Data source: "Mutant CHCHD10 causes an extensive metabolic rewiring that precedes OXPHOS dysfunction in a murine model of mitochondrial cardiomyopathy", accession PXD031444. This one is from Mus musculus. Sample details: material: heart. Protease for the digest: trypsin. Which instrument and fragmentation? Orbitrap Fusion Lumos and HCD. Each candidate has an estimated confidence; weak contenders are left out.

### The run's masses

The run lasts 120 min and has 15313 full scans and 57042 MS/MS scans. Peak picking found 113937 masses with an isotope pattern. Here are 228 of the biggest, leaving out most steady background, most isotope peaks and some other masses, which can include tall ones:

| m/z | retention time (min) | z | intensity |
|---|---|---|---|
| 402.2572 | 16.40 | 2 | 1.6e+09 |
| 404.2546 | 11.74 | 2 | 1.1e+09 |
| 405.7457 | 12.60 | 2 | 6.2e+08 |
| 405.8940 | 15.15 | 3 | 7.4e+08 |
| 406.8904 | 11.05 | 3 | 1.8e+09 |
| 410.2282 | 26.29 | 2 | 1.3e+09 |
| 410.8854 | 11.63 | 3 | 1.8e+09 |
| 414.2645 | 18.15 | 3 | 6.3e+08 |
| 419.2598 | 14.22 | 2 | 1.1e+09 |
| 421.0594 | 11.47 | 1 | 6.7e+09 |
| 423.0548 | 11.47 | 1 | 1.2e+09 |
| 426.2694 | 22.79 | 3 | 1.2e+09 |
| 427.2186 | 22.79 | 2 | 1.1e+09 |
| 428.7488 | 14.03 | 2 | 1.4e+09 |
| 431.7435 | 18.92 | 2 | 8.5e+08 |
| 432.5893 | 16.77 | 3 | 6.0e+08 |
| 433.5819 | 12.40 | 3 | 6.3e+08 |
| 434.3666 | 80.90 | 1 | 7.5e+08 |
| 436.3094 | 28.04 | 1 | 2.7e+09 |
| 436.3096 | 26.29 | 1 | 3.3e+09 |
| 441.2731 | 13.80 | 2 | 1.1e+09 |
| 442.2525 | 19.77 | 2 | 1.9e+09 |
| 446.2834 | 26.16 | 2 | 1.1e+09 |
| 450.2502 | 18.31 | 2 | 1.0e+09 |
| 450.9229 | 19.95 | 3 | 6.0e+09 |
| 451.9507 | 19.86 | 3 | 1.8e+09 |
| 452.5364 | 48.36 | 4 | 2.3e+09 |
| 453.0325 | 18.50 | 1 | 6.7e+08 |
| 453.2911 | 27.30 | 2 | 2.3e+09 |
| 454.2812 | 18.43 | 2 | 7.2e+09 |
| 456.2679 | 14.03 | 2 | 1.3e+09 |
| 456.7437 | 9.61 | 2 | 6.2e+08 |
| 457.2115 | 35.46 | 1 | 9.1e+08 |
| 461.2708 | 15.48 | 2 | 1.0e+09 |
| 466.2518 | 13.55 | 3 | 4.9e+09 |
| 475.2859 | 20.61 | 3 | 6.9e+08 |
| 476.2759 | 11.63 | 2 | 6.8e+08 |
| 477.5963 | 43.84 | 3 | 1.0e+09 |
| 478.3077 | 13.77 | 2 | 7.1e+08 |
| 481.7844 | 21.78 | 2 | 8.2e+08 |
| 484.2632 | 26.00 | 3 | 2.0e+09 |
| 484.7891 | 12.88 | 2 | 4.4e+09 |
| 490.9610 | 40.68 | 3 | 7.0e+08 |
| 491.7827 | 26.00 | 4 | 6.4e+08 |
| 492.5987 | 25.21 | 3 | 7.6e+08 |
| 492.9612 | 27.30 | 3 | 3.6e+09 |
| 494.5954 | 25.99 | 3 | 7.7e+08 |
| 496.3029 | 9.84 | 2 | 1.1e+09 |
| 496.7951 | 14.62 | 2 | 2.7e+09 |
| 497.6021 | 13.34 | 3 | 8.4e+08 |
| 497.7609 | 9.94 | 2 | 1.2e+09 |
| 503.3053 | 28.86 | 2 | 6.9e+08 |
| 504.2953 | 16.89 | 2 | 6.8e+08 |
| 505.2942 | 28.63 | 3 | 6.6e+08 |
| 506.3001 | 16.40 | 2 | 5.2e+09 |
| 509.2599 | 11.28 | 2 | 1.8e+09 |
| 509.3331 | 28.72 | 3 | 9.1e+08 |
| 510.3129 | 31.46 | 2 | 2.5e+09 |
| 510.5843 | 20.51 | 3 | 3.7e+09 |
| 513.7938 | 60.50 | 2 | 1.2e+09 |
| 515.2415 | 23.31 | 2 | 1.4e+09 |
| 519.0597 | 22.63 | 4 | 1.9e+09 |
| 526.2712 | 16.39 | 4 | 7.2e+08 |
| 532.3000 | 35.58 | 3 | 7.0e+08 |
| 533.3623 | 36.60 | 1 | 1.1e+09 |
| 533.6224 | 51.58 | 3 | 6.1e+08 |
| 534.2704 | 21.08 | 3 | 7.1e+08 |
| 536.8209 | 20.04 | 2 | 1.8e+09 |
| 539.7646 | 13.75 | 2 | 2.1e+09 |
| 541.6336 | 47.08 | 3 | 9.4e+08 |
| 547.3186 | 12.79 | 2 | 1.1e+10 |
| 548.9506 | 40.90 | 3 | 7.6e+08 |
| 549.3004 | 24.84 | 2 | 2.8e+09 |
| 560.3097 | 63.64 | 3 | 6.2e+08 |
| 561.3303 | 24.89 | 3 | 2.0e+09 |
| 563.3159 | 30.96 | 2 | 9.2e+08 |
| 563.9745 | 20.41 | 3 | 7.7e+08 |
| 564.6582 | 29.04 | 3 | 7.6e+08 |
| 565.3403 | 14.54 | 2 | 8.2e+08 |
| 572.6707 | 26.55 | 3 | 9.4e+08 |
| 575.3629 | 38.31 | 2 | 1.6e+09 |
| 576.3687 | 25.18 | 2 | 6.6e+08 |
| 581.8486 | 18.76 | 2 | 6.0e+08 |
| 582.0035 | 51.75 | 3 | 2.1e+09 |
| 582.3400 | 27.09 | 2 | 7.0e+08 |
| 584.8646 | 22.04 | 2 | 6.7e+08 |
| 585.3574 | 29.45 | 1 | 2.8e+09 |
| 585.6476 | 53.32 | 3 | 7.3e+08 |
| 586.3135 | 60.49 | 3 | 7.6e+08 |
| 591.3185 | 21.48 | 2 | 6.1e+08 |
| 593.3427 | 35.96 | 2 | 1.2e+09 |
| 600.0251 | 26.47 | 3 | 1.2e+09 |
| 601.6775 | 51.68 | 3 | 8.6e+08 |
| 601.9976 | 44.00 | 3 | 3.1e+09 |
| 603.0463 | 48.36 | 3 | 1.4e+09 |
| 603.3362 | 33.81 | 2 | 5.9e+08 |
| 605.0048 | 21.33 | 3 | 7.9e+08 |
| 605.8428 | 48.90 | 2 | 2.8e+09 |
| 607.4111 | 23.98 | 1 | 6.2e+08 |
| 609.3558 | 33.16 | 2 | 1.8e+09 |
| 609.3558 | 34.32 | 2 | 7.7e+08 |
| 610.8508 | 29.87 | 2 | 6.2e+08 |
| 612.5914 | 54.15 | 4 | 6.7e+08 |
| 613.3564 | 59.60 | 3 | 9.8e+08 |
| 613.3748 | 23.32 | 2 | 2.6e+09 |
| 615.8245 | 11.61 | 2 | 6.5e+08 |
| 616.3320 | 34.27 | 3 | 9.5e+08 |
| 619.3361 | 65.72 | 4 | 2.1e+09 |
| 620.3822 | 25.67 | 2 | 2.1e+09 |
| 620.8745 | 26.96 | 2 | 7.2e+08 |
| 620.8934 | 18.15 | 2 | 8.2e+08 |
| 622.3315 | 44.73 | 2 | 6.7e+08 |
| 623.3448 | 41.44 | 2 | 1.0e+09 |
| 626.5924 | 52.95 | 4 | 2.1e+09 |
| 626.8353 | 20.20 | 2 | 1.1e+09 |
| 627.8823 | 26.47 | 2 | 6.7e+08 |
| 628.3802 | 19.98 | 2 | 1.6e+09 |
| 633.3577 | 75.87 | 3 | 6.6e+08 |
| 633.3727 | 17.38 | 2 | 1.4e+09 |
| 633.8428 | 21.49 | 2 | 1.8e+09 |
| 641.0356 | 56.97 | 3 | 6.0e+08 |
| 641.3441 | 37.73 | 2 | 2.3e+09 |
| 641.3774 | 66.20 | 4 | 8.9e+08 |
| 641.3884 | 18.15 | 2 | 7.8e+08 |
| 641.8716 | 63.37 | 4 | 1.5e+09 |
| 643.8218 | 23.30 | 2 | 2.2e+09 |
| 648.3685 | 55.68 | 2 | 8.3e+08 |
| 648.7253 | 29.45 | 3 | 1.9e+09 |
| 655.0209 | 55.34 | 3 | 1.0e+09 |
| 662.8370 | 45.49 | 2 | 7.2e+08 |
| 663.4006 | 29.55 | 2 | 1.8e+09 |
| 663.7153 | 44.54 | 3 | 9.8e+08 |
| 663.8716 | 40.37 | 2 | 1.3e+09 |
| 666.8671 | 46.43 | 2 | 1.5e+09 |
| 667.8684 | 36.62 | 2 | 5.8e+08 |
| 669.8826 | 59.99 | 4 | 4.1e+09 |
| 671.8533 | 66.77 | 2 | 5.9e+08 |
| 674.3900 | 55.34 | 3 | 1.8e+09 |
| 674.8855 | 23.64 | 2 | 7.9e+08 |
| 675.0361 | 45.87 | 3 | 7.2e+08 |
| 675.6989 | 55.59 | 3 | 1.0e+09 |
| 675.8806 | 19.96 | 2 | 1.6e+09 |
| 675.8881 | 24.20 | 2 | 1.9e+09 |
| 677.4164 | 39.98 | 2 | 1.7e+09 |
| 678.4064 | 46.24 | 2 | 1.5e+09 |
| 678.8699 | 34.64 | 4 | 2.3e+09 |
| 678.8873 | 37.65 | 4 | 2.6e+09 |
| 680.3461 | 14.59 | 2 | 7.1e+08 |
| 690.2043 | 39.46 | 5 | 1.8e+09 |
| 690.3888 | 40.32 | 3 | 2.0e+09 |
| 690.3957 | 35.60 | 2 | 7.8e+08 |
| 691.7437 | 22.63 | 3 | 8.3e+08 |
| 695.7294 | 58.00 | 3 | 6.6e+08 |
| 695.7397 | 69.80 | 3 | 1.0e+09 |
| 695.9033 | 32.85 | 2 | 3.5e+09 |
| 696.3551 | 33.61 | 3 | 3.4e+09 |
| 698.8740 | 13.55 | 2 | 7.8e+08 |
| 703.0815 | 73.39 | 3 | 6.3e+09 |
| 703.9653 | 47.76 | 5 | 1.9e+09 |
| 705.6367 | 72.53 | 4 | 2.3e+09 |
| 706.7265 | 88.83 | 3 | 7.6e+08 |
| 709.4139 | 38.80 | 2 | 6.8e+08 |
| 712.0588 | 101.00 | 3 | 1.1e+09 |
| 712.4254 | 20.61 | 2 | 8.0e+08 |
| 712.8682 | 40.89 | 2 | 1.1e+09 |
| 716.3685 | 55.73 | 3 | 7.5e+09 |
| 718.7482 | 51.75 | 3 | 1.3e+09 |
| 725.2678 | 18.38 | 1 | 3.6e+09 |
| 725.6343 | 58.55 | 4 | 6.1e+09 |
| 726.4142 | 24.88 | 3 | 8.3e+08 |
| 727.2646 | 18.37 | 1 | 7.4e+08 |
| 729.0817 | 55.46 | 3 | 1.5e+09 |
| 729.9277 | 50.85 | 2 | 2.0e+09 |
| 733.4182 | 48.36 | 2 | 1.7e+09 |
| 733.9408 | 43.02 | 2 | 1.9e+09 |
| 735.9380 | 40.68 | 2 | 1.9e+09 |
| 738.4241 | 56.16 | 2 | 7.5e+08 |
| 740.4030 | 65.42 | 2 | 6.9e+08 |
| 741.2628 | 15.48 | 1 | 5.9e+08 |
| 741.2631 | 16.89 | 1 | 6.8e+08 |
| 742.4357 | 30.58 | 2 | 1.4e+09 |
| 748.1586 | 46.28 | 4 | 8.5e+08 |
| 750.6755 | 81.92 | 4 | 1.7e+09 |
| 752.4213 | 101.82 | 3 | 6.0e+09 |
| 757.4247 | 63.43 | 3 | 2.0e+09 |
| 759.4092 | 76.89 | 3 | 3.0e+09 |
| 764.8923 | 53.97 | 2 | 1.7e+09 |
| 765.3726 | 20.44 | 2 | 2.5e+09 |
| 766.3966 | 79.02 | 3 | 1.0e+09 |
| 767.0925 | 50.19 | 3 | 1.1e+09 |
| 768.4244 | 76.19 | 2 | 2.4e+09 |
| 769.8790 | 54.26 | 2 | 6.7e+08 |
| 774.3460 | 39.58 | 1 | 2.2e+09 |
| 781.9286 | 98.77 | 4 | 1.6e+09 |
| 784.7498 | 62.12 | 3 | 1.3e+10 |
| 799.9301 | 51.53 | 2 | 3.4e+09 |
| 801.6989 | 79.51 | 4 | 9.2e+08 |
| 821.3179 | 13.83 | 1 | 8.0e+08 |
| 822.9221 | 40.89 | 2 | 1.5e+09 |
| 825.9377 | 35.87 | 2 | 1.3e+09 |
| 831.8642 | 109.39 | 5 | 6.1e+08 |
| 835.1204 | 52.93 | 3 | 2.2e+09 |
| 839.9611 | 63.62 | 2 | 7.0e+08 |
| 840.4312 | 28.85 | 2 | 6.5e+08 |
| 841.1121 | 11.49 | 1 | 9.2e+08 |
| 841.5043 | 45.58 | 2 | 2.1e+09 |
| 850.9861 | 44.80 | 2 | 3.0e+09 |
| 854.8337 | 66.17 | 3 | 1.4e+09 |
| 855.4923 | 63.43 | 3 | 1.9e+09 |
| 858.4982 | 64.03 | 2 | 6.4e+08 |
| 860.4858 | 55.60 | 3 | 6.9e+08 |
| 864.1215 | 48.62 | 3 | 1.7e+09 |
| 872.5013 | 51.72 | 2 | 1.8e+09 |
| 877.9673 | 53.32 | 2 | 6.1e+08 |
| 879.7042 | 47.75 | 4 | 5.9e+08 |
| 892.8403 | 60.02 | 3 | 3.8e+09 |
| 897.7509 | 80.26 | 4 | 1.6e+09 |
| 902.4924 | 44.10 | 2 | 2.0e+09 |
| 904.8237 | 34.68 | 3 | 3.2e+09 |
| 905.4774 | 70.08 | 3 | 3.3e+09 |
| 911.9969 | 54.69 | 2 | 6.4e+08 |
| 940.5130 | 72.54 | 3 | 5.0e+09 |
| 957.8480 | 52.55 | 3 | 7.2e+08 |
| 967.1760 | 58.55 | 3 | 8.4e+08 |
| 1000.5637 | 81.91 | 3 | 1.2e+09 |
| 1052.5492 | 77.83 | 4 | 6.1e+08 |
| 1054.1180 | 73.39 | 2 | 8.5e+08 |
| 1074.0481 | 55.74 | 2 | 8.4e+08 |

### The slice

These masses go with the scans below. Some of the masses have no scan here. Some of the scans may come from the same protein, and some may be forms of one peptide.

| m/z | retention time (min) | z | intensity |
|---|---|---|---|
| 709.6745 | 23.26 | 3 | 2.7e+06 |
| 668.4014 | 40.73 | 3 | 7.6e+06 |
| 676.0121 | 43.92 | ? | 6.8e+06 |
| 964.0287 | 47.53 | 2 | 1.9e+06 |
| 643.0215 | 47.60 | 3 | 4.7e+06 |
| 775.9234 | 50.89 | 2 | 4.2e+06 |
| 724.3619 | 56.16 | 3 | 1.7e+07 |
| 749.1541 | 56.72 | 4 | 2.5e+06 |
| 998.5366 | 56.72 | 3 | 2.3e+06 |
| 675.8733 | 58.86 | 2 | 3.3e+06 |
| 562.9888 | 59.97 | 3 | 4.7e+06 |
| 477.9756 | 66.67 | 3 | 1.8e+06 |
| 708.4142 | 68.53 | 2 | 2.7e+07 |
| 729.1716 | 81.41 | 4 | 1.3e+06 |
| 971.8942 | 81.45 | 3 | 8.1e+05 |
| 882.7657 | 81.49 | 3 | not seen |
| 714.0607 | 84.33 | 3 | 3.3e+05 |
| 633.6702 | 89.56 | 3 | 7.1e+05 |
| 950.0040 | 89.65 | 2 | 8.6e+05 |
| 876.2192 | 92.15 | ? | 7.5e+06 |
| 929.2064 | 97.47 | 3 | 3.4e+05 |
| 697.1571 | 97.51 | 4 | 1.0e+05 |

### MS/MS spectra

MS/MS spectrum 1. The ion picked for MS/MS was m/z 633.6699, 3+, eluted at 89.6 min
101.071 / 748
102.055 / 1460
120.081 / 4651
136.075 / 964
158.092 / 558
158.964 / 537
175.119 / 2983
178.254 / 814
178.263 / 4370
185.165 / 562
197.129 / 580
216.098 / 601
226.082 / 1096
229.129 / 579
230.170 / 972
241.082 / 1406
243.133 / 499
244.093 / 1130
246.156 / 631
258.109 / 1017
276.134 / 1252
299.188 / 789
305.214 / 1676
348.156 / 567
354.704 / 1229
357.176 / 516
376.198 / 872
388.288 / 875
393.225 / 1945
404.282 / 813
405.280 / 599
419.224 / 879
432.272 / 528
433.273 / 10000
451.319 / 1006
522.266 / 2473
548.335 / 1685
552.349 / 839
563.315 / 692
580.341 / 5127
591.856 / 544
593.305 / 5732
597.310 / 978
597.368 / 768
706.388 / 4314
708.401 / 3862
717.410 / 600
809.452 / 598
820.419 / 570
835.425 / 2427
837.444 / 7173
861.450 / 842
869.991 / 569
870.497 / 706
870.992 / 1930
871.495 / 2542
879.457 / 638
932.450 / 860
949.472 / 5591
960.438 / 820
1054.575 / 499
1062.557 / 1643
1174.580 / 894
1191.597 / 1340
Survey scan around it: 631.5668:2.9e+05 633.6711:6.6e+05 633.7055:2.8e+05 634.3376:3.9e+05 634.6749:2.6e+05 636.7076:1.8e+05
Peptide: [TMTpro]-QFQELNELAEFAR
Posterior probability: 0.99
Explained peaks:
Q immonium	101.071
E immonium	102.055
F immonium	120.081
y(1)-17	158.092
y(1)	175.119
int. NE-28	216.098
int. NE-18	226.082
y(2)-17	229.129
int. EL	243.133
int. NE	244.093
y(2)	246.156
int. QE	258.109
int. FQ	276.134
intact tag	305.214
int. AEF	348.156
int. ELN	357.176
y(3)-17	376.198
y(3)	393.225
a(1)	405.280
b(1)	433.273
y(4)	522.266
a(2)	552.349
b(2)-17	563.315
b(2)	580.341
y(5)	593.305
y(6)	706.388
b(3)	708.401
a(4)	809.452
b(4)-17	820.419
y(7)	835.425
b(4)	837.444
y(8)-17	932.450
y(8)	949.472
y(9)	1062.557
y(10)-17	1174.580
y(10)	1191.597

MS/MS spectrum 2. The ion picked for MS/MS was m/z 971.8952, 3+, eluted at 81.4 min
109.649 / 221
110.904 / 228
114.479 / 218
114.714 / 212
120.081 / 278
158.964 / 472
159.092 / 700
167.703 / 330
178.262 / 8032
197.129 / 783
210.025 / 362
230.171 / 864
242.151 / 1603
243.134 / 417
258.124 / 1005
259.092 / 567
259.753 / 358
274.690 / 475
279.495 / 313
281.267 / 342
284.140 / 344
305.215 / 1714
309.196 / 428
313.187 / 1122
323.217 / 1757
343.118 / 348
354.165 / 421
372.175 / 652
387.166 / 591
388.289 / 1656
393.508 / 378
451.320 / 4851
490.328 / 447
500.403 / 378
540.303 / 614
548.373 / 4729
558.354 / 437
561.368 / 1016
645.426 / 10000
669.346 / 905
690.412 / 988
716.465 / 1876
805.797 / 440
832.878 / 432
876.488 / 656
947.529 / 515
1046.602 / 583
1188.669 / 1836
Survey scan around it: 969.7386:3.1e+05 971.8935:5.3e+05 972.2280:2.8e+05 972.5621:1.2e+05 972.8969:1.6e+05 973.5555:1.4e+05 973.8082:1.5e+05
Peptide: AAVAWEAGK[TMTpro]PLSIEEIEVAPPK[TMTpro]
Posterior probability: 0.90
Explained peaks:
W immonium	159.092
b(3)	242.151
int. IE	243.134
int. AW	258.124
int. EE	259.092
y(2)(2+)	274.690
intact tag	305.215
b(4)	313.187
y(3)(2+)	323.217
int. IEE-18	354.165
int. IEE	372.175
int. AWE	387.166
y(1)	451.320
int. GK[TMTpro]	490.328
int. PLSIE	540.303
y(2)	548.373
int. AGK[TMTpro]	561.368
y(3)	645.426
int. PLSIEE	669.346
int. EAGK[TMTpro]	690.412
y(4)	716.465
b(9)	1188.669

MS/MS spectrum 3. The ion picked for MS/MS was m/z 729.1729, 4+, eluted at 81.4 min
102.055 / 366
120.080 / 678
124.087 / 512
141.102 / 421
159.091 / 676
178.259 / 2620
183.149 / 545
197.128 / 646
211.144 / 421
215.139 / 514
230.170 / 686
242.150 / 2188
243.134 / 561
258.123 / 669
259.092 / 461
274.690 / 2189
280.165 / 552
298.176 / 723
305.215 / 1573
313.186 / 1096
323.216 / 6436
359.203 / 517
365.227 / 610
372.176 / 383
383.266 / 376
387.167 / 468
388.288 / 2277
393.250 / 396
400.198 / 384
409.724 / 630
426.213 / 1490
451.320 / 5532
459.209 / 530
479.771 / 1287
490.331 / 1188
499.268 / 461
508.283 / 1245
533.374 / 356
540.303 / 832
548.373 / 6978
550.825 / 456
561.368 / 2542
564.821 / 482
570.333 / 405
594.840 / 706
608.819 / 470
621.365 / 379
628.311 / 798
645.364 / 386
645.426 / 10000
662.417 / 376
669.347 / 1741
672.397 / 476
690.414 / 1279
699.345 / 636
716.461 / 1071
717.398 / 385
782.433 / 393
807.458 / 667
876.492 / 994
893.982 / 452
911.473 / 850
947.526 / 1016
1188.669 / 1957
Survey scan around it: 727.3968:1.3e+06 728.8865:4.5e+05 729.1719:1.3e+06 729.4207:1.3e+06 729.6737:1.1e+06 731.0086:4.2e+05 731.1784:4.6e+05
Same neutral mass as scan 2, at another charge and at about the same time. Recurring here: that scan's b(4), b(9), y(1), y(2), y(2)(2+), y(3), y(3)(2+) and y(4).
Peptide: AAVAWEAGK[TMTpro]PLSIEEIEVAPPK[TMTpro]
Posterior probability: 0.90
Explained peaks:
E immonium	102.055
W immonium	159.091
int. PL-28	183.149
int. PL	211.144
int. IE-28	215.139
b(3)	242.150
int. IE	243.134
int. AW	258.123
int. EE	259.092
y(2)(2+)	274.690
int. PLS-18	280.165
int. PLS	298.176
intact tag	305.215
b(4)	313.186
y(3)(2+)	323.216
int. IEE	372.176
int. AWE	387.167
y(1)	451.320
int. SIEE	459.209
int. GK[TMTpro]	490.331
b(5)	499.268
int. PLSIE	540.303
y(2)	548.373
int. AGK[TMTpro]	561.368
b(9)(2+)	594.840
b(6)	628.311
y(3)	645.426
int. PLSIEE	669.347
int. EAGK[TMTpro]	690.414
b(7)	699.345
y(4)	716.461
b(9)	1188.669

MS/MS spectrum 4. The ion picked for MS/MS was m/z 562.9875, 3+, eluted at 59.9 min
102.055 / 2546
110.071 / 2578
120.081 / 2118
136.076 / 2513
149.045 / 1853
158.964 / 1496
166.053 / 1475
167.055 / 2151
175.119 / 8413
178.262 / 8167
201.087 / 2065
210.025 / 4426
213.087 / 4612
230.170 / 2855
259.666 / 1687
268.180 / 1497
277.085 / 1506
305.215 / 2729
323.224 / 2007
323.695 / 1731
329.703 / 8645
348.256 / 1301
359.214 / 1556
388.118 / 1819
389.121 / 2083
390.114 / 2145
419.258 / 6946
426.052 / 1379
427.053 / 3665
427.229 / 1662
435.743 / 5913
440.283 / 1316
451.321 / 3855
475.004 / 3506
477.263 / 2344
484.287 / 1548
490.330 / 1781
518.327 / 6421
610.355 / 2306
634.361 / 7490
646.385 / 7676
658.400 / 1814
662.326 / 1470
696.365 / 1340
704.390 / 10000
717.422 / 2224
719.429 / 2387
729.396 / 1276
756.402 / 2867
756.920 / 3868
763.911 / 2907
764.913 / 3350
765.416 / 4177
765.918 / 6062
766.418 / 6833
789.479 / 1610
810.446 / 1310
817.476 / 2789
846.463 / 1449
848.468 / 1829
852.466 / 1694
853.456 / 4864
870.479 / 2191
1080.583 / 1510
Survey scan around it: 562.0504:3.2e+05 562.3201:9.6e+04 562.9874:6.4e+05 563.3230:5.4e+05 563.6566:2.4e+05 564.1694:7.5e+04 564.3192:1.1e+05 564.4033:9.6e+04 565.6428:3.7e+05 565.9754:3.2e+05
Peptide: [TMTpro]-DGLGGLPDIVRDR
Posterior probability: 0.99
Explained peaks:
y(1)	175.119
intact tag	305.215
y(5)(2+)	329.703
y(7)-17(2+)	427.229
y(7)(2+)	435.743
b(2)	477.263
int. DIVR	484.287
y(12)(2+)	634.361
y(5)	658.400
int. PDIVRD	696.365
b(5)	704.390
y(6)-17	756.402
b(12)(2+)	756.920
a(6)	789.479
b(6)	817.476
y(7)-18	852.466
y(7)-17	853.456
y(7)	870.479
y(10)-17	1080.583

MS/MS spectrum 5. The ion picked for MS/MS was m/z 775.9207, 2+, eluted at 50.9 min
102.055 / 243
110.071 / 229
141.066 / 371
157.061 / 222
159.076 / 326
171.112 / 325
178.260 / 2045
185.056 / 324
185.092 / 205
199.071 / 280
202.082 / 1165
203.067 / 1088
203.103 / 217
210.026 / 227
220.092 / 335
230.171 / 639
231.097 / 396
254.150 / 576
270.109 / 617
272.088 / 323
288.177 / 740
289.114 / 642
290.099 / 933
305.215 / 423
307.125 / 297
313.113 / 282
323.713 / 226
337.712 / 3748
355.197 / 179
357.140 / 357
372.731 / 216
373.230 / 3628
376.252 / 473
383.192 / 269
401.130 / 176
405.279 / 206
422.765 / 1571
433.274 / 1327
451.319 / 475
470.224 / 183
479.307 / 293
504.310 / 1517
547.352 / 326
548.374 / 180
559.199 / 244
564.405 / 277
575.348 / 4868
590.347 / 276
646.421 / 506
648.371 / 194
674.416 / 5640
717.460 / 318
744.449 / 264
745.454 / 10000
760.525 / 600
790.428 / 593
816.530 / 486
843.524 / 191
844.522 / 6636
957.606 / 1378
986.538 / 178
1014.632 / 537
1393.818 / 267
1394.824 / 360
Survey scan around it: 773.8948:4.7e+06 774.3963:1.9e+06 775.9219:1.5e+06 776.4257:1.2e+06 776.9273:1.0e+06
Peptide: [TMTpro]-QAAVAVLGTESNS
Posterior probability: 0.99
Explained peaks:
E immonium	102.055
int. GT-18	141.066
int. GT	159.076
int. AV	171.112
y(2)-18	202.082
y(2)-17	203.067
int. TE-28	203.103
y(2)	220.092
int. TE	231.097
y(3)-18	289.114
y(3)-17	290.099
intact tag	305.215
y(3)	307.125
a(1)	405.279
b(1)	433.274
b(2)	504.310
a(3)	547.352
b(3)	575.348
a(4)	646.421
b(4)	674.416
a(5)	717.460
b(5)	745.454
a(6)	816.530
b(6)	844.522
b(7)	957.606
b(8)	1014.632

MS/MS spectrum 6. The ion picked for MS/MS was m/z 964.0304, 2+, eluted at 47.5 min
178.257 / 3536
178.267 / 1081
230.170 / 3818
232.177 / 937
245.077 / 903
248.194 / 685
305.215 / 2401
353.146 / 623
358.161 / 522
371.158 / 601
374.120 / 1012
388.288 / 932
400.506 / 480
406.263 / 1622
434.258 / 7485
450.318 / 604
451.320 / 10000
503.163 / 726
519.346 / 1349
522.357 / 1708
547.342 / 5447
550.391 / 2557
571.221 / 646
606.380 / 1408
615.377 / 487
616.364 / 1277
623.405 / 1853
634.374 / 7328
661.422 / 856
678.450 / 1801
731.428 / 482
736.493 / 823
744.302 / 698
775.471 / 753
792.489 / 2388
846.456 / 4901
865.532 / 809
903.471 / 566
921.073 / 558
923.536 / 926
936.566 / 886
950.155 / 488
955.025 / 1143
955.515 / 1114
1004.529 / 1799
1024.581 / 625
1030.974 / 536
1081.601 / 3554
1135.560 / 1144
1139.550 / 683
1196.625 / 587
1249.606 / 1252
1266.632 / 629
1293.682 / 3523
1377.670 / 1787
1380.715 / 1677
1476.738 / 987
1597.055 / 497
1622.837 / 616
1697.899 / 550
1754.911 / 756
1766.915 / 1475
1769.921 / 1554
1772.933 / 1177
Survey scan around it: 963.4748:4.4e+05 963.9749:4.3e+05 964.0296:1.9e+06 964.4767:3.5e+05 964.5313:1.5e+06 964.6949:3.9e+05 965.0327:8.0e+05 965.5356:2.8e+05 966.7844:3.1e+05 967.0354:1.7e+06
Peptide: [TMTpro]-ELSPDGTMNQVK[TMTpro]
Posterior probability: 0.99
Explained peaks:
intact tag	305.215
int. PDGT	371.158
a(1)	406.263
b(1)	434.258
y(1)	451.320
a(2)	519.346
b(2)	547.342
y(2)	550.391
a(3)	606.380
b(3)-18	616.364
b(3)	634.374
y(3)-17	661.422
y(3)	678.450
b(4)	731.428
y(4)-17	775.471
y(4)	792.489
b(5)	846.456
b(6)	903.471
y(5)	923.536
precursor-18(2+)	955.025
precursor-17(2+)	955.515
b(7)	1004.529
y(6)	1024.581
y(7)	1081.601
b(8)	1135.560
y(8)	1196.625
b(9)	1249.606
y(9)	1293.682
b(10)	1377.670
y(10)	1380.715
b(11)	1476.738

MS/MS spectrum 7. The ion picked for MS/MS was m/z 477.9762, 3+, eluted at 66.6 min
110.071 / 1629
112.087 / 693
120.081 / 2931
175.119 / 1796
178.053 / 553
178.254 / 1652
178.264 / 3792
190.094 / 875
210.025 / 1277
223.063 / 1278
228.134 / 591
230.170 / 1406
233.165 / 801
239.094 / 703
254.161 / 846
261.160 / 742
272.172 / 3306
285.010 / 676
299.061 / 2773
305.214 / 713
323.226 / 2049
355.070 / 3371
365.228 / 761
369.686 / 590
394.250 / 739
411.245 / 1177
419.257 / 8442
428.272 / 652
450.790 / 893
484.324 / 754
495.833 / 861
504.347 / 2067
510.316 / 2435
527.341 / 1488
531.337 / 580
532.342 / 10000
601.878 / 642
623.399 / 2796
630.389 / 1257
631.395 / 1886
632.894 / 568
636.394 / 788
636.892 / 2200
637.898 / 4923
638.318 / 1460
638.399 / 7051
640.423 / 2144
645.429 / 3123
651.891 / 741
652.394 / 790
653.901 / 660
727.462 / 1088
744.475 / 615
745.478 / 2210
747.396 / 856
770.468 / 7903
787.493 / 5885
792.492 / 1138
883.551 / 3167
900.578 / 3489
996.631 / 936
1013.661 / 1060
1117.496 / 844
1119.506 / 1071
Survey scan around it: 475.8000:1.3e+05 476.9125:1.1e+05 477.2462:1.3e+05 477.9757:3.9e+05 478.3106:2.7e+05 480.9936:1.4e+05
Peptide: [TMTpro]-NIIFLVRPR
Posterior probability: 0.99
Explained peaks:
R-17 immonium	112.087
F immonium	120.081
y(1)	175.119
int. IF-28	233.165
y(2)-18	254.161
int. IF	261.160
y(2)	272.172
intact tag	305.214
y(6)(2+)	394.250
y(3)-17	411.245
b(1)	419.257
y(3)	428.272
y(7)(2+)	450.790
a(2)	504.347
y(4)-17	510.316
y(4)	527.341
b(2)	532.342
y(5)-17	623.399
y(5)	640.423
b(3)	645.429
y(6)-17	770.468
y(6)	787.493
b(4)	792.492
y(7)-17	883.551
y(7)	900.578
y(8)-17	996.631
y(8)	1013.661

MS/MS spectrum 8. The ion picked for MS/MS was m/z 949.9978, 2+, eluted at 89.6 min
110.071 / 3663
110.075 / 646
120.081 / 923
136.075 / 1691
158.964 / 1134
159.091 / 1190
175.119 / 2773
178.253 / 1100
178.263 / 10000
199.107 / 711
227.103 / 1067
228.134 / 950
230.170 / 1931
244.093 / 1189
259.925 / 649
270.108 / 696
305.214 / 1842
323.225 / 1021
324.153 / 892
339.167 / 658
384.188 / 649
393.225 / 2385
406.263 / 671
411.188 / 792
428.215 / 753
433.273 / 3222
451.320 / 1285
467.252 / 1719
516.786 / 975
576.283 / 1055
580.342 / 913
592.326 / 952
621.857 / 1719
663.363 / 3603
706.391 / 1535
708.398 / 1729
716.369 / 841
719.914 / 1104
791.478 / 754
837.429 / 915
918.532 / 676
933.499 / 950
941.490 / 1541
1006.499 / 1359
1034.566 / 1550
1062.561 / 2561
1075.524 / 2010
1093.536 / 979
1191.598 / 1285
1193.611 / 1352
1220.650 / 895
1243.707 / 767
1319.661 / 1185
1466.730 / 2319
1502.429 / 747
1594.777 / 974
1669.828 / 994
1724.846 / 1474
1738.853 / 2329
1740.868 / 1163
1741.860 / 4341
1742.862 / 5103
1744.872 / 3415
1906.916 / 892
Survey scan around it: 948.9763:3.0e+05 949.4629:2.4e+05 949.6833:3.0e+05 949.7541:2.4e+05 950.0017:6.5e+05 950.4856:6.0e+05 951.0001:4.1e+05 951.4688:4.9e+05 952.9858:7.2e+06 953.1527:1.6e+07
The same neutral mass as scan 1, in a different charge state and at about the same time. Shared peaks include scan 1's b(1), b(2), b(3), y(1), y(3), y(6), y(9) and y(10).
Peptide: [TMTpro]-QFQELNELAEFAR
Posterior probability: 0.99
Explained peaks:
F immonium	120.081
y(1)	175.119
intact tag	305.214
y(3)	393.225
int. NELA	428.215
b(1)	433.273
y(5)-17	576.283
b(2)	580.342
y(6)	706.391
b(3)	708.398
b(5)-17	933.499
precursor-17(2+)	941.490
y(9)	1062.561
y(10)	1191.598
b(7)	1193.611
y(11)	1319.661
y(12)	1466.730

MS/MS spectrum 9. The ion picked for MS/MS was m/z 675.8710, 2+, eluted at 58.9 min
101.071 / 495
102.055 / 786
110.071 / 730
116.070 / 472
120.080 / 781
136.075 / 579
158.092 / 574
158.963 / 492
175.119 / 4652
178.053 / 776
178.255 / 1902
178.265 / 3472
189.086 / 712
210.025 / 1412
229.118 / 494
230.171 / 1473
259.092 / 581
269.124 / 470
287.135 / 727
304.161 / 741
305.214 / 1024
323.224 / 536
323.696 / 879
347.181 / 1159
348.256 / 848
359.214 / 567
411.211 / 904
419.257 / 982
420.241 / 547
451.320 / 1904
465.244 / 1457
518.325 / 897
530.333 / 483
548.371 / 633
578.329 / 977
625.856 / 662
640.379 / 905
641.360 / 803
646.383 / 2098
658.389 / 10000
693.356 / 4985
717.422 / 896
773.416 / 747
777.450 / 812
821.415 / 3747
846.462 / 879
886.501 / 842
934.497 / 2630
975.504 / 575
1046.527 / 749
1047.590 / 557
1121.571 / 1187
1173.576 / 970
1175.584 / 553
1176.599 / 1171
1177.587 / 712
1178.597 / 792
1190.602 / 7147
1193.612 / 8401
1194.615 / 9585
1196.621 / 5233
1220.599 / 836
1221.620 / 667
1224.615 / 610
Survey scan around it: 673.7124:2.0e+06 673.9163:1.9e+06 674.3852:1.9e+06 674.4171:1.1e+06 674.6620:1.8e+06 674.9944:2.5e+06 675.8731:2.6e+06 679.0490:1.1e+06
Peptide: [TMTpro]-C[Carbamidomethyl]LDQLIER
Posterior probability: 0.99
Explained peaks:
Q immonium	101.071
E immonium	102.055
y(1)-17	158.092
y(1)	175.119
y(2)-17	287.135
y(2)	304.161
intact tag	305.214
b(1)	465.244
y(4)	530.333
b(2)	578.329
y(5)-18	640.379
y(5)-17	641.360
y(5)	658.389
b(3)	693.356
y(6)	773.416
b(4)	821.415
y(7)	886.501
b(5)	934.497
b(6)	1047.590

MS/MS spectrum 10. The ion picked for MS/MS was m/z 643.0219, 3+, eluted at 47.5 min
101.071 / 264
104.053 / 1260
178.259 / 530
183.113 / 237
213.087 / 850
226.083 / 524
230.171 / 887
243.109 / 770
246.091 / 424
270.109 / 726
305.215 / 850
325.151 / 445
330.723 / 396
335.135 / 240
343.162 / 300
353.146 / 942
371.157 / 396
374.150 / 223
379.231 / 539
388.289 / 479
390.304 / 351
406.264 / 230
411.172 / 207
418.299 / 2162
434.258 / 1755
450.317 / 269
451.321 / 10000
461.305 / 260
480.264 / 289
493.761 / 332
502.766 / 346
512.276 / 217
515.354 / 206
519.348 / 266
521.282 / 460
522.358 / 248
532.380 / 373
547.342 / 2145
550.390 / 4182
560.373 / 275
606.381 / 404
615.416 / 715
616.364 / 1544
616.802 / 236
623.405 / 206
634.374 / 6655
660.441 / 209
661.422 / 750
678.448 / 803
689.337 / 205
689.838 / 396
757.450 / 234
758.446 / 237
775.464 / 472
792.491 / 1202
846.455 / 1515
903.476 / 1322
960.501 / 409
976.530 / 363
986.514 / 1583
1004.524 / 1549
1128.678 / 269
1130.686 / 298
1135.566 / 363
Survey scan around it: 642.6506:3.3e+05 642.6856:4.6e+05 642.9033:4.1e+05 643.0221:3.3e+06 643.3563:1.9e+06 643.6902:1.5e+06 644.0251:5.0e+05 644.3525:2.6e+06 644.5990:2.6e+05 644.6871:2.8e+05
Same neutral mass as scan 6, at another charge and at about the same time. Shared peaks include that scan's b(5), b(6), b(7), b(8), y(1), y(2), y(3) and y(4).
Peptide: [TMTpro]-ELSPDGTMNQVK[TMTpro]
Posterior probability: 0.99
Explained peaks:
Q immonium	101.071
M immonium	104.053
int. PD	213.087
int. NQ	243.109
int. MN	246.091
int. PDG	270.109
intact tag	305.215
int. PDGT	371.157
int. MNQ	374.150
a(1)	406.264
b(1)	434.258
y(1)	451.321
a(2)	519.348
y(2)-18	532.380
b(2)	547.342
y(2)	550.390
a(3)	606.381
b(3)-18	616.364
b(3)	634.374
y(3)-18	660.441
y(3)-17	661.422
y(3)	678.448
y(4)-17	775.464
y(4)	792.491
b(5)	846.455
b(6)	903.476
a(7)	976.530
b(7)-18	986.514
b(7)	1004.524
b(8)	1135.566

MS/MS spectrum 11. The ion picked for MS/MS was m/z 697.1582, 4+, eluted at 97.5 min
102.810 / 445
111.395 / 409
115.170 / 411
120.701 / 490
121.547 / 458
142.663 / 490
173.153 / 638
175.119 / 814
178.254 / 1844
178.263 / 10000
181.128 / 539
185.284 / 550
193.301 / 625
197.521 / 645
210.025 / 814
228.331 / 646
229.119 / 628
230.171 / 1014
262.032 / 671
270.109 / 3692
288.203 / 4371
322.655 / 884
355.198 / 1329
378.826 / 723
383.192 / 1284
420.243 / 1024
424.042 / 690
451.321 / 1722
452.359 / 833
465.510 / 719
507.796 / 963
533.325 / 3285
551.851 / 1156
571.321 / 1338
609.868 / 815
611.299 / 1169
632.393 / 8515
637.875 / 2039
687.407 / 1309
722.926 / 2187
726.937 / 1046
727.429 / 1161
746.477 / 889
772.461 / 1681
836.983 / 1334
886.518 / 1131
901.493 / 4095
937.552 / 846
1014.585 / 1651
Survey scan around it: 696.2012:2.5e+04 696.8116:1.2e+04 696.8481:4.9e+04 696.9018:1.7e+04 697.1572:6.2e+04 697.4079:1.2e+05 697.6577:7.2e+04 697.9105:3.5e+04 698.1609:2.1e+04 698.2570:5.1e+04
Peptide: [TMTpro]-DIVPGDIVEVAVGDK[TMTpro]VPADIR
Posterior probability: 0.50
Alternative assignments: [TMTpro]-DIVPGDIVEVAVGDK[TMTpro]VPADLR [0.50]
The sequence fits with Ile and with Leu.
Explained peaks, assuming the first:
y(1)	175.119
int. DI	229.119
int. PGD	270.109
y(2)	288.203
int. PGDI	383.192
b(1)	420.243
b(2)	533.325
y(7)(2+)	551.851
y(5)	571.321
b(3)	632.393
y(9)(2+)	637.875
y(10)(2+)	687.407
y(11)(2+)	722.926
y(12)(2+)	772.461
y(13)(2+)	836.983
y(14)(2+)	886.518
b(6)	901.493
b(7)	1014.585

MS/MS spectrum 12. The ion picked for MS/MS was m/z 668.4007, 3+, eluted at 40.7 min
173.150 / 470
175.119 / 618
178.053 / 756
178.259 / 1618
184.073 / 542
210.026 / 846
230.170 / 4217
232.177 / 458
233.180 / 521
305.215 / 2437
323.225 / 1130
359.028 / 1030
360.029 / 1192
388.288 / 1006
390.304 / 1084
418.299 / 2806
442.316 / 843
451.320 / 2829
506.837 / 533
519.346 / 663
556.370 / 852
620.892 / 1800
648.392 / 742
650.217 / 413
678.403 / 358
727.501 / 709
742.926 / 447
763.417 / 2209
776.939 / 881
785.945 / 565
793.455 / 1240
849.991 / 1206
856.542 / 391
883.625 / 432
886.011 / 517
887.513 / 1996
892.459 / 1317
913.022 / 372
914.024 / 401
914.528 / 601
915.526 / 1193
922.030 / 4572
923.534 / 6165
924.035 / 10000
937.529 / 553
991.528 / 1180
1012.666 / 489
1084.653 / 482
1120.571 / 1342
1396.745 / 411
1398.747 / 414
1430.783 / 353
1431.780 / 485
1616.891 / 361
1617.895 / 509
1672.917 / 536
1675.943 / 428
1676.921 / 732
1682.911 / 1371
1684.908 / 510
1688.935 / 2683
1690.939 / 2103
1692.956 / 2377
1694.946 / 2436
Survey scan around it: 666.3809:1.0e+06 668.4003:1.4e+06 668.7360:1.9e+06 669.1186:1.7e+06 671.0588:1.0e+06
Peptide: [TMTpro]-IESEEVK[TMTpro]EK[TMTpro]
Posterior probability: 0.55
Alternative assignments: [TMTpro]-IESEEVEK[TMTpro]K[TMTpro] [0.20]
Two adjacent residues could be the other way round.
Explained peaks, assuming the first:
intact tag	305.215
a(1)	390.304
b(1)	418.299
y(1)	451.320
y(3)(2+)	506.837
a(2)	519.346
y(4)(2+)	556.370
y(5)(2+)	620.892
b(4)	763.417
b(8)(2+)	776.939
y(8)(2+)	793.455
b(5)	892.459
b(6)	991.528
y(3)	1012.666

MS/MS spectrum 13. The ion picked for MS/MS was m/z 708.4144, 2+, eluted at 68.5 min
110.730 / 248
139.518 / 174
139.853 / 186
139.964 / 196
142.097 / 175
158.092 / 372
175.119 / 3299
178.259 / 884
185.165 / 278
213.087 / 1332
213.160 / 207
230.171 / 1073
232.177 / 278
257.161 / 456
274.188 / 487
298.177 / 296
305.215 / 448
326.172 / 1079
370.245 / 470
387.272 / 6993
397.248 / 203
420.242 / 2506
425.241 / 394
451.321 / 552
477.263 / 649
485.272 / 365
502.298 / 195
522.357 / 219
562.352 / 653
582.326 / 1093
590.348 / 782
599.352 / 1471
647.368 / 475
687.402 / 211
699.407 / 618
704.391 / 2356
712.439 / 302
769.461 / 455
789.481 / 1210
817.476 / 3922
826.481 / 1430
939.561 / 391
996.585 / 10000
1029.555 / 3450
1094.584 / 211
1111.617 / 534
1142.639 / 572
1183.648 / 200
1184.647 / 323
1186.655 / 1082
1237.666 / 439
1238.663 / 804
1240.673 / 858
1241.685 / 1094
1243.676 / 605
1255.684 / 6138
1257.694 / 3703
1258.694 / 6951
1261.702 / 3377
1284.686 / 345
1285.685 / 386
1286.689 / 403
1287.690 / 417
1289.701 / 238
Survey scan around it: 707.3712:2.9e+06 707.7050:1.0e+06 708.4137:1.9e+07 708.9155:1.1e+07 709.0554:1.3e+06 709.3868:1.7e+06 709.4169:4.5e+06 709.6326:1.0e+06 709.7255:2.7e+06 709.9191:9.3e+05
Relative to scan 4, the neutral mass is about 271.13 Da lighter. Shared peaks include that scan's b(2), b(5), b(6) and y(1). Shifted by that mass: that scan's y(5) to 387.272 (y(3) here), y(7) to 599.352 (y(5) here).
Peptide: [TMTpro]-DGLGGLPDIVR
Posterior probability: 0.99
Explained peaks:
y(1)-17	158.092
y(1)	175.119
int. IV-28	185.165
int. PD	213.087
int. IV	213.160
y(2)-17	257.161
y(2)	274.188
intact tag	305.215
int. LPD	326.172
y(3)-17	370.245
y(3)	387.272
b(1)	420.242
int. PDIV	425.241
b(2)	477.263
y(4)-17	485.272
y(4)	502.298
a(3)	562.352
y(5)-17	582.326
b(3)	590.348
y(5)	599.352
b(4)	647.368
precursor-18(2+)	699.407
b(5)	704.391
y(6)	712.439
y(7)	769.461
a(6)	789.481
b(6)	817.476
y(8)	826.481
y(9)	939.561
y(10)	996.585
b(8)	1029.555
b(9)	1142.639

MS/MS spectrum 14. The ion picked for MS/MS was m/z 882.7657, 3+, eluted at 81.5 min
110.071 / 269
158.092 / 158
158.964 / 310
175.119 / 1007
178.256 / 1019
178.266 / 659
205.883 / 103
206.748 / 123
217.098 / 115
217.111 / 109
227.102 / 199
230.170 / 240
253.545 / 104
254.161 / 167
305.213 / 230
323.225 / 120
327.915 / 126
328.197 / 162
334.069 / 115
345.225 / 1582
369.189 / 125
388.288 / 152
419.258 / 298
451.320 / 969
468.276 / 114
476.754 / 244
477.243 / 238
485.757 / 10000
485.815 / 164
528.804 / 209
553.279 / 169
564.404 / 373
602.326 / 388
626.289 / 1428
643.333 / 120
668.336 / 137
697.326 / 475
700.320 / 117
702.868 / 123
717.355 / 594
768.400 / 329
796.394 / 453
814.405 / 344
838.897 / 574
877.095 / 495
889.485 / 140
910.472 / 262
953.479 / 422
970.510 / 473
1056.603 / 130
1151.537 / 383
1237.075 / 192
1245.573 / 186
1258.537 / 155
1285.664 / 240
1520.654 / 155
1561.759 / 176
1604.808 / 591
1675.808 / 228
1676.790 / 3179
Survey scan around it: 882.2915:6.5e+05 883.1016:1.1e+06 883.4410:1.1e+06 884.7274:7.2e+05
Peptide: [TMTpro]-NPPGFAFVEFEDPRDAADAVR plus a sodium ion in place of a proton (+21.982 Da), site not determined
Posterior probability: 0.40
Explained peaks:
y(1)-17	158.092
y(1)	175.119
int. PR	254.161
intact tag	305.213
y(3)-17	328.197
y(3)	345.225
int. DPR	369.189
b(1)	419.258
y(9)-18(2+)	476.754
y(9)-17(2+)	477.243
y(9)(2+)	485.757
y(6)	602.326
int. PRDAAD	626.289
y(7)-17	700.320
y(7)	717.355
precursor-17(3+)	877.095
y(9)-17	953.479
y(9)	970.510
b(18)(2+)	1151.537
b(9)	1285.664
b(11)	1561.759
b(12)	1676.790

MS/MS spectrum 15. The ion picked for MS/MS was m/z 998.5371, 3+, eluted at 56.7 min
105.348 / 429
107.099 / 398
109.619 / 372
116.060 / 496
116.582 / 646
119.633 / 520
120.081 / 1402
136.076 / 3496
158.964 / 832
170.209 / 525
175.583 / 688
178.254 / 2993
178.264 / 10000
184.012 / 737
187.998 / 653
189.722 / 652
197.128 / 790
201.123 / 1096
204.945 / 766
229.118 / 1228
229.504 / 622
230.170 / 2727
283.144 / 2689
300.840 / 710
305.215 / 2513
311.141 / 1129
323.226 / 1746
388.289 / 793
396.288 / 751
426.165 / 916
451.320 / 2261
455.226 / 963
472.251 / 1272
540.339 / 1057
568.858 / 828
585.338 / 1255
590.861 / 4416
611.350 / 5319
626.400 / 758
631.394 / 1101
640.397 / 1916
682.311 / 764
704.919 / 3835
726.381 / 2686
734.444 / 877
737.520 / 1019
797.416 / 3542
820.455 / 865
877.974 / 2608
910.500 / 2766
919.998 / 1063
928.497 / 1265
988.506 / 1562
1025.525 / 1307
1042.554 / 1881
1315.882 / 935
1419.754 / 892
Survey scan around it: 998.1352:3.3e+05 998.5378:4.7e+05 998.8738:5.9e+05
Peptide: [TMTpro]-K[TMTpro]VNETVESGSDTLDLADC[Carbamidomethyl]K[TMTpro]
Posterior probability: 0.99
Explained peaks:
int. TV	201.123
int. VE	229.118
intact tag	305.215
y(1)	451.320
b(4)(2+)	540.339
b(5)(2+)	590.861
y(2)	611.350
b(6)-18(2+)	631.394
b(6)(2+)	640.397
b(7)(2+)	704.919
y(3)	726.381
b(1)	737.520
y(4)	797.416
b(10)(2+)	820.455
b(11)(2+)	877.974
y(5)	910.500
b(12)(2+)	928.497
y(6)	1025.525
b(14)(2+)	1042.554

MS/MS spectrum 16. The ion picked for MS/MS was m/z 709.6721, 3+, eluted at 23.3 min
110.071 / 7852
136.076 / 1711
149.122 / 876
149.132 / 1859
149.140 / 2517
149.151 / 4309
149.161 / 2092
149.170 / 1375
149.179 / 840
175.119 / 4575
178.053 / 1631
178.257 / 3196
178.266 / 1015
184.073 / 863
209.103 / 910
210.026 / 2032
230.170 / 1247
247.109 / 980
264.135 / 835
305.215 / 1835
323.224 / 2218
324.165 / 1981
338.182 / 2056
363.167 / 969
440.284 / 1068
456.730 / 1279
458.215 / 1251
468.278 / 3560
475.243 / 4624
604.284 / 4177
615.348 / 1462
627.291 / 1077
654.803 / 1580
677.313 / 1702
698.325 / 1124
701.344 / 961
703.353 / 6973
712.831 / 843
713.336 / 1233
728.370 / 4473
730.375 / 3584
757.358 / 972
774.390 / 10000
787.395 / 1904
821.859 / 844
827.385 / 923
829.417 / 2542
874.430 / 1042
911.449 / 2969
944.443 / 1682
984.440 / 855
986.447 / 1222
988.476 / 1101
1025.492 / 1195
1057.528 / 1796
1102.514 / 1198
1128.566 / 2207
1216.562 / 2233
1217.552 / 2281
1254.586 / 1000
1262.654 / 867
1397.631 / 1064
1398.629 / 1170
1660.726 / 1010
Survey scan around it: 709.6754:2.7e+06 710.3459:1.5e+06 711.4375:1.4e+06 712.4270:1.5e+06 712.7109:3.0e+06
Peptide: [TMTpro]-YFDGSGGNNHAVEHYR
Posterior probability: 0.99
Explained peaks:
H immonium	110.071
Y immonium	136.076
y(1)	175.119
int. HA	209.103
intact tag	305.215
y(2)	338.182
a(1)	440.284
y(3)-17	458.215
b(1)	468.278
y(3)	475.243
y(4)	604.284
b(2)	615.348
y(11)(2+)	627.291
b(10)(2+)	677.313
y(5)	703.353
b(11)(2+)	712.831
b(11)(2+) iso1	713.336
b(3)	730.375
y(6)-17	757.358
y(6)	774.390
b(4)	787.395
y(15)-17(2+)	821.859
b(5)	874.430
y(7)	911.449
b(7)	988.476
y(8)	1025.492
b(8)	1102.514
b(9)	1216.562
y(13)	1397.631
y(13) iso1	1398.629

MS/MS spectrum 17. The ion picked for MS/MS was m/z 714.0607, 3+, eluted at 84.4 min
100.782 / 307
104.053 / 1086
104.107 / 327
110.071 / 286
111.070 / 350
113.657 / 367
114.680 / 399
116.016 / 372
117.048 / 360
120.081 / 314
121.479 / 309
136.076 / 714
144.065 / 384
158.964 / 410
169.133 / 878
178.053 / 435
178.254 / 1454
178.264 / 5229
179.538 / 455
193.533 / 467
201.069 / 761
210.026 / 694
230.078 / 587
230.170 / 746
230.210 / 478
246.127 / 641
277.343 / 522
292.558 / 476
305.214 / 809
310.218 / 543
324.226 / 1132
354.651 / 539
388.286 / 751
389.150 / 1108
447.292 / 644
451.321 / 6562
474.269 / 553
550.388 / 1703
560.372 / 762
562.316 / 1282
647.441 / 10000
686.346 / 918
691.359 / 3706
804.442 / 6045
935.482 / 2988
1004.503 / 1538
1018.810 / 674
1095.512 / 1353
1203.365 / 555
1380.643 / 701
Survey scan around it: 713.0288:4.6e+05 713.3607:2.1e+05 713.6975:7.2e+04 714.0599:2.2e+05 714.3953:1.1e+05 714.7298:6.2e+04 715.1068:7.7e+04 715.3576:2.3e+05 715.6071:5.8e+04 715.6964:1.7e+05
Peptide: [TMTpro]-AADELMC[Carbamidomethyl]IDGIPVK[TMTpro]
Posterior probability: 0.99
Explained peaks:
M immonium	104.053
intact tag	305.214
y(3)(2+)	324.226
int. C[Carbamidomethyl]ID	389.150
b(2)	447.292
y(1)	451.321
y(2)	550.388
b(3)	562.316
y(3)	647.441
b(4)	691.359
b(5)	804.442
b(6)	935.482
b(7)	1095.512
b(10)	1380.643

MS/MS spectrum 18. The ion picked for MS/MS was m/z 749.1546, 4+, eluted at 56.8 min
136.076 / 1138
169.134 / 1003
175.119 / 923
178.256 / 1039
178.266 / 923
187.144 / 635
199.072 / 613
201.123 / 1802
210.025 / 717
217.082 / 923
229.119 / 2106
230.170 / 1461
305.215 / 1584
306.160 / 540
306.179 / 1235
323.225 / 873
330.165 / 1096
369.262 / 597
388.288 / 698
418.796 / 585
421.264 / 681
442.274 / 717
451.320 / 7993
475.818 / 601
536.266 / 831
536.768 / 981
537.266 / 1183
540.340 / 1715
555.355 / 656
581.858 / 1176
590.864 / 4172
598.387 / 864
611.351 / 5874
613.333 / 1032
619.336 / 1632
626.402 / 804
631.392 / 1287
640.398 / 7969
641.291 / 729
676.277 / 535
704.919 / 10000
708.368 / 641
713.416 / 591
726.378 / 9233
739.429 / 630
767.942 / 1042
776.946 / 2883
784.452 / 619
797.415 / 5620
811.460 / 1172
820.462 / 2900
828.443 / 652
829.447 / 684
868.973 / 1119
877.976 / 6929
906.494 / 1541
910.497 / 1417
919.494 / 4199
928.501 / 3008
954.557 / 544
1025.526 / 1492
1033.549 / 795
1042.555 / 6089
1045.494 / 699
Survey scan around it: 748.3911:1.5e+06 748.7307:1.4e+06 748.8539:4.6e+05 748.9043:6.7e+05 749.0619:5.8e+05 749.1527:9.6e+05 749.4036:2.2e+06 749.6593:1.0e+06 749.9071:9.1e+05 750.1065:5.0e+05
Same neutral mass as scan 15, at another charge and at about the same time. The peaks in common include scan 15's b(12)(2+), b(14)(2+), y(1), y(2), y(3), y(4), y(5) and y(6).
Peptide: [TMTpro]-K[TMTpro]VNETVESGSDTLDLADC[Carbamidomethyl]K[TMTpro]
Posterior probability: 0.99
Explained peaks:
int. ES-18	199.072
int. TV	201.123
int. ES	217.082
int. VE	229.119
intact tag	305.215
y(2)(2+)	306.179
int. ETV	330.165
b(1)(2+)	369.262
b(2)(2+)	418.796
y(1)	451.320
b(3)(2+)	475.818
b(4)(2+)	540.340
b(5)-18(2+)	581.858
b(5)(2+)	590.864
y(2)	611.351
b(6)-18(2+)	631.392
b(6)(2+)	640.398
b(7)(2+)	704.919
y(3)-18	708.368
y(3)	726.378
b(8)-18(2+)	739.429
b(9)-18(2+)	767.942
b(9)(2+)	776.946
y(4)	797.415
b(10)-18(2+)	811.460
b(10)(2+)	820.462
b(11)-18(2+)	868.973
b(11)(2+)	877.976
y(5)	910.497
b(12)-18(2+)	919.494
b(12)(2+)	928.501
y(6)	1025.526
b(14)-18(2+)	1033.549
b(14)(2+)	1042.555

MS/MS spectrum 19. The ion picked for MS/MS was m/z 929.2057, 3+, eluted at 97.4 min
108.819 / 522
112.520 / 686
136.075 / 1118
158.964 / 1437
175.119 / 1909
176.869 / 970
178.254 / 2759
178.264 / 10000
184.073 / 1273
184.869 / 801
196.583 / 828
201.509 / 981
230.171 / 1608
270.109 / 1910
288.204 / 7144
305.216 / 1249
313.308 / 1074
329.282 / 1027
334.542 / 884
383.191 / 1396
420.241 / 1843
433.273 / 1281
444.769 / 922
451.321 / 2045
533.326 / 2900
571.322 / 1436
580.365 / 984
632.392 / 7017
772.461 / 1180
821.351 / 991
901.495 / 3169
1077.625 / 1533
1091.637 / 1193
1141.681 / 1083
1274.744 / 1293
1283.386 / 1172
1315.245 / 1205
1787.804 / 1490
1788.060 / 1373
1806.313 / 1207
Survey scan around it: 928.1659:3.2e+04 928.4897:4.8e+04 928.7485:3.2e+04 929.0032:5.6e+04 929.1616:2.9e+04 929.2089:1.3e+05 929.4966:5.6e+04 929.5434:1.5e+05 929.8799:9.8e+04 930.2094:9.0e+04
Peptide: [TMTpro]-DIVPGDIVEVAVGDK[TMTpro]VPADIR
Posterior probability: 0.45
Alternative assignments: [TMTpro]-DIVPGDIVEVAVGDK[TMTpro]VPADLR [0.45]
The sequence fits with Ile and with Leu.
Explained peaks, assuming the first:
y(1)	175.119
int. PGD	270.109
y(2)	288.204
intact tag	305.216
int. PGDI	383.191
b(1)	420.241
b(2)	533.326
y(5)	571.322
b(3)	632.392
y(12)(2+)	772.461
b(6)	901.495
y(9)	1274.744

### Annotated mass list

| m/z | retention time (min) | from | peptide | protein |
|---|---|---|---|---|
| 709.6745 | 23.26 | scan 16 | [TMTpro]-YFDGSGGNNHAVEHYR | Usp5 |
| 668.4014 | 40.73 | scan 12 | [TMTpro]-IESEEVK[TMTpro]EK[TMTpro] (uncertain) | - |
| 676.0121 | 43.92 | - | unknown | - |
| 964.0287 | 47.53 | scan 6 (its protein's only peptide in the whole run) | [TMTpro]-ELSPDGTMNQVK[TMTpro] | Apod (rests on one peptide) |
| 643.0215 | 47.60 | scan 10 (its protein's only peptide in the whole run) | [TMTpro]-ELSPDGTMNQVK[TMTpro] | Apod (rests on one peptide) |
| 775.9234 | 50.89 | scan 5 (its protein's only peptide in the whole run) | [TMTpro]-QAAVAVLGTESNS | Ppox (rests on one peptide) |
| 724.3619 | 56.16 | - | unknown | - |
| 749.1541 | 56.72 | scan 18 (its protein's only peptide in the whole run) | [TMTpro]-K[TMTpro]VNETVESGSDTLDLADC[Carbamidomethyl]K[TMTpro] | Lrrc20 (rests on one peptide) |
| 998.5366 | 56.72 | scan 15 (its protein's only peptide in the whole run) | [TMTpro]-K[TMTpro]VNETVESGSDTLDLADC[Carbamidomethyl]K[TMTpro] | Lrrc20 (rests on one peptide) |
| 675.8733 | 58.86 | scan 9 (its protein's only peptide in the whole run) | [TMTpro]-C[Carbamidomethyl]LDQLIER | Mtrf1 (rests on one peptide) |
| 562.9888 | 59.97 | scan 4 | [TMTpro]-DGLGGLPDIVRDR | Usp5 |
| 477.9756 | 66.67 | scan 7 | [TMTpro]-NIIFLVRPR | Vps33a |
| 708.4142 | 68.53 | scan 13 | [TMTpro]-DGLGGLPDIVR | Usp5 |
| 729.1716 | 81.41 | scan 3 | AAVAWEAGK[TMTpro]PLSIEEIEVAPPK[TMTpro] | Adh5 |
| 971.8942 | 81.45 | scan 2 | AAVAWEAGK[TMTpro]PLSIEEIEVAPPK[TMTpro] | Adh5 |
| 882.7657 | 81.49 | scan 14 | [TMTpro]-NPPGFAFVEFEDPRDAADAVR with a sodium ion in place of a proton (+21.982 Da); the site is not settled (only a guess) | Srsf3, if the peptide is right |
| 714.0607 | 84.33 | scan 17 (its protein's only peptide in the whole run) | [TMTpro]-AADELMC[Carbamidomethyl]IDGIPVK[TMTpro] | Magi3 (rests on one peptide) |
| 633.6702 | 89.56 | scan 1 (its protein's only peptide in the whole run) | [TMTpro]-QFQELNELAEFAR | Orai1 (rests on one peptide) |
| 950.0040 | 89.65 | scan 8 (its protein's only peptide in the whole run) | [TMTpro]-QFQELNELAEFAR | Orai1 (rests on one peptide) |
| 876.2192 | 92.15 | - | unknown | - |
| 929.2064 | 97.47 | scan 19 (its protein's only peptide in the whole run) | [TMTpro]-DIVPGDIVEVAVGDK[TMTpro]VPADIR (I or L uncertain) | Atp2a1 (or a close relative) (rests on one peptide) |
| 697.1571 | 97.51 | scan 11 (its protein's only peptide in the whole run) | [TMTpro]-DIVPGDIVEVAVGDK[TMTpro]VPADIR (I or L uncertain) | Atp2a1 (or a close relative) (rests on one peptide) |

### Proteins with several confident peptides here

- Scans 4, 13 and 16: 3 peptides of Ubiquitin carboxyl-terminal hydrolase 5 (Usp5, P56399). These scans cover residues 134-146 and 223-238 of its 858 residues.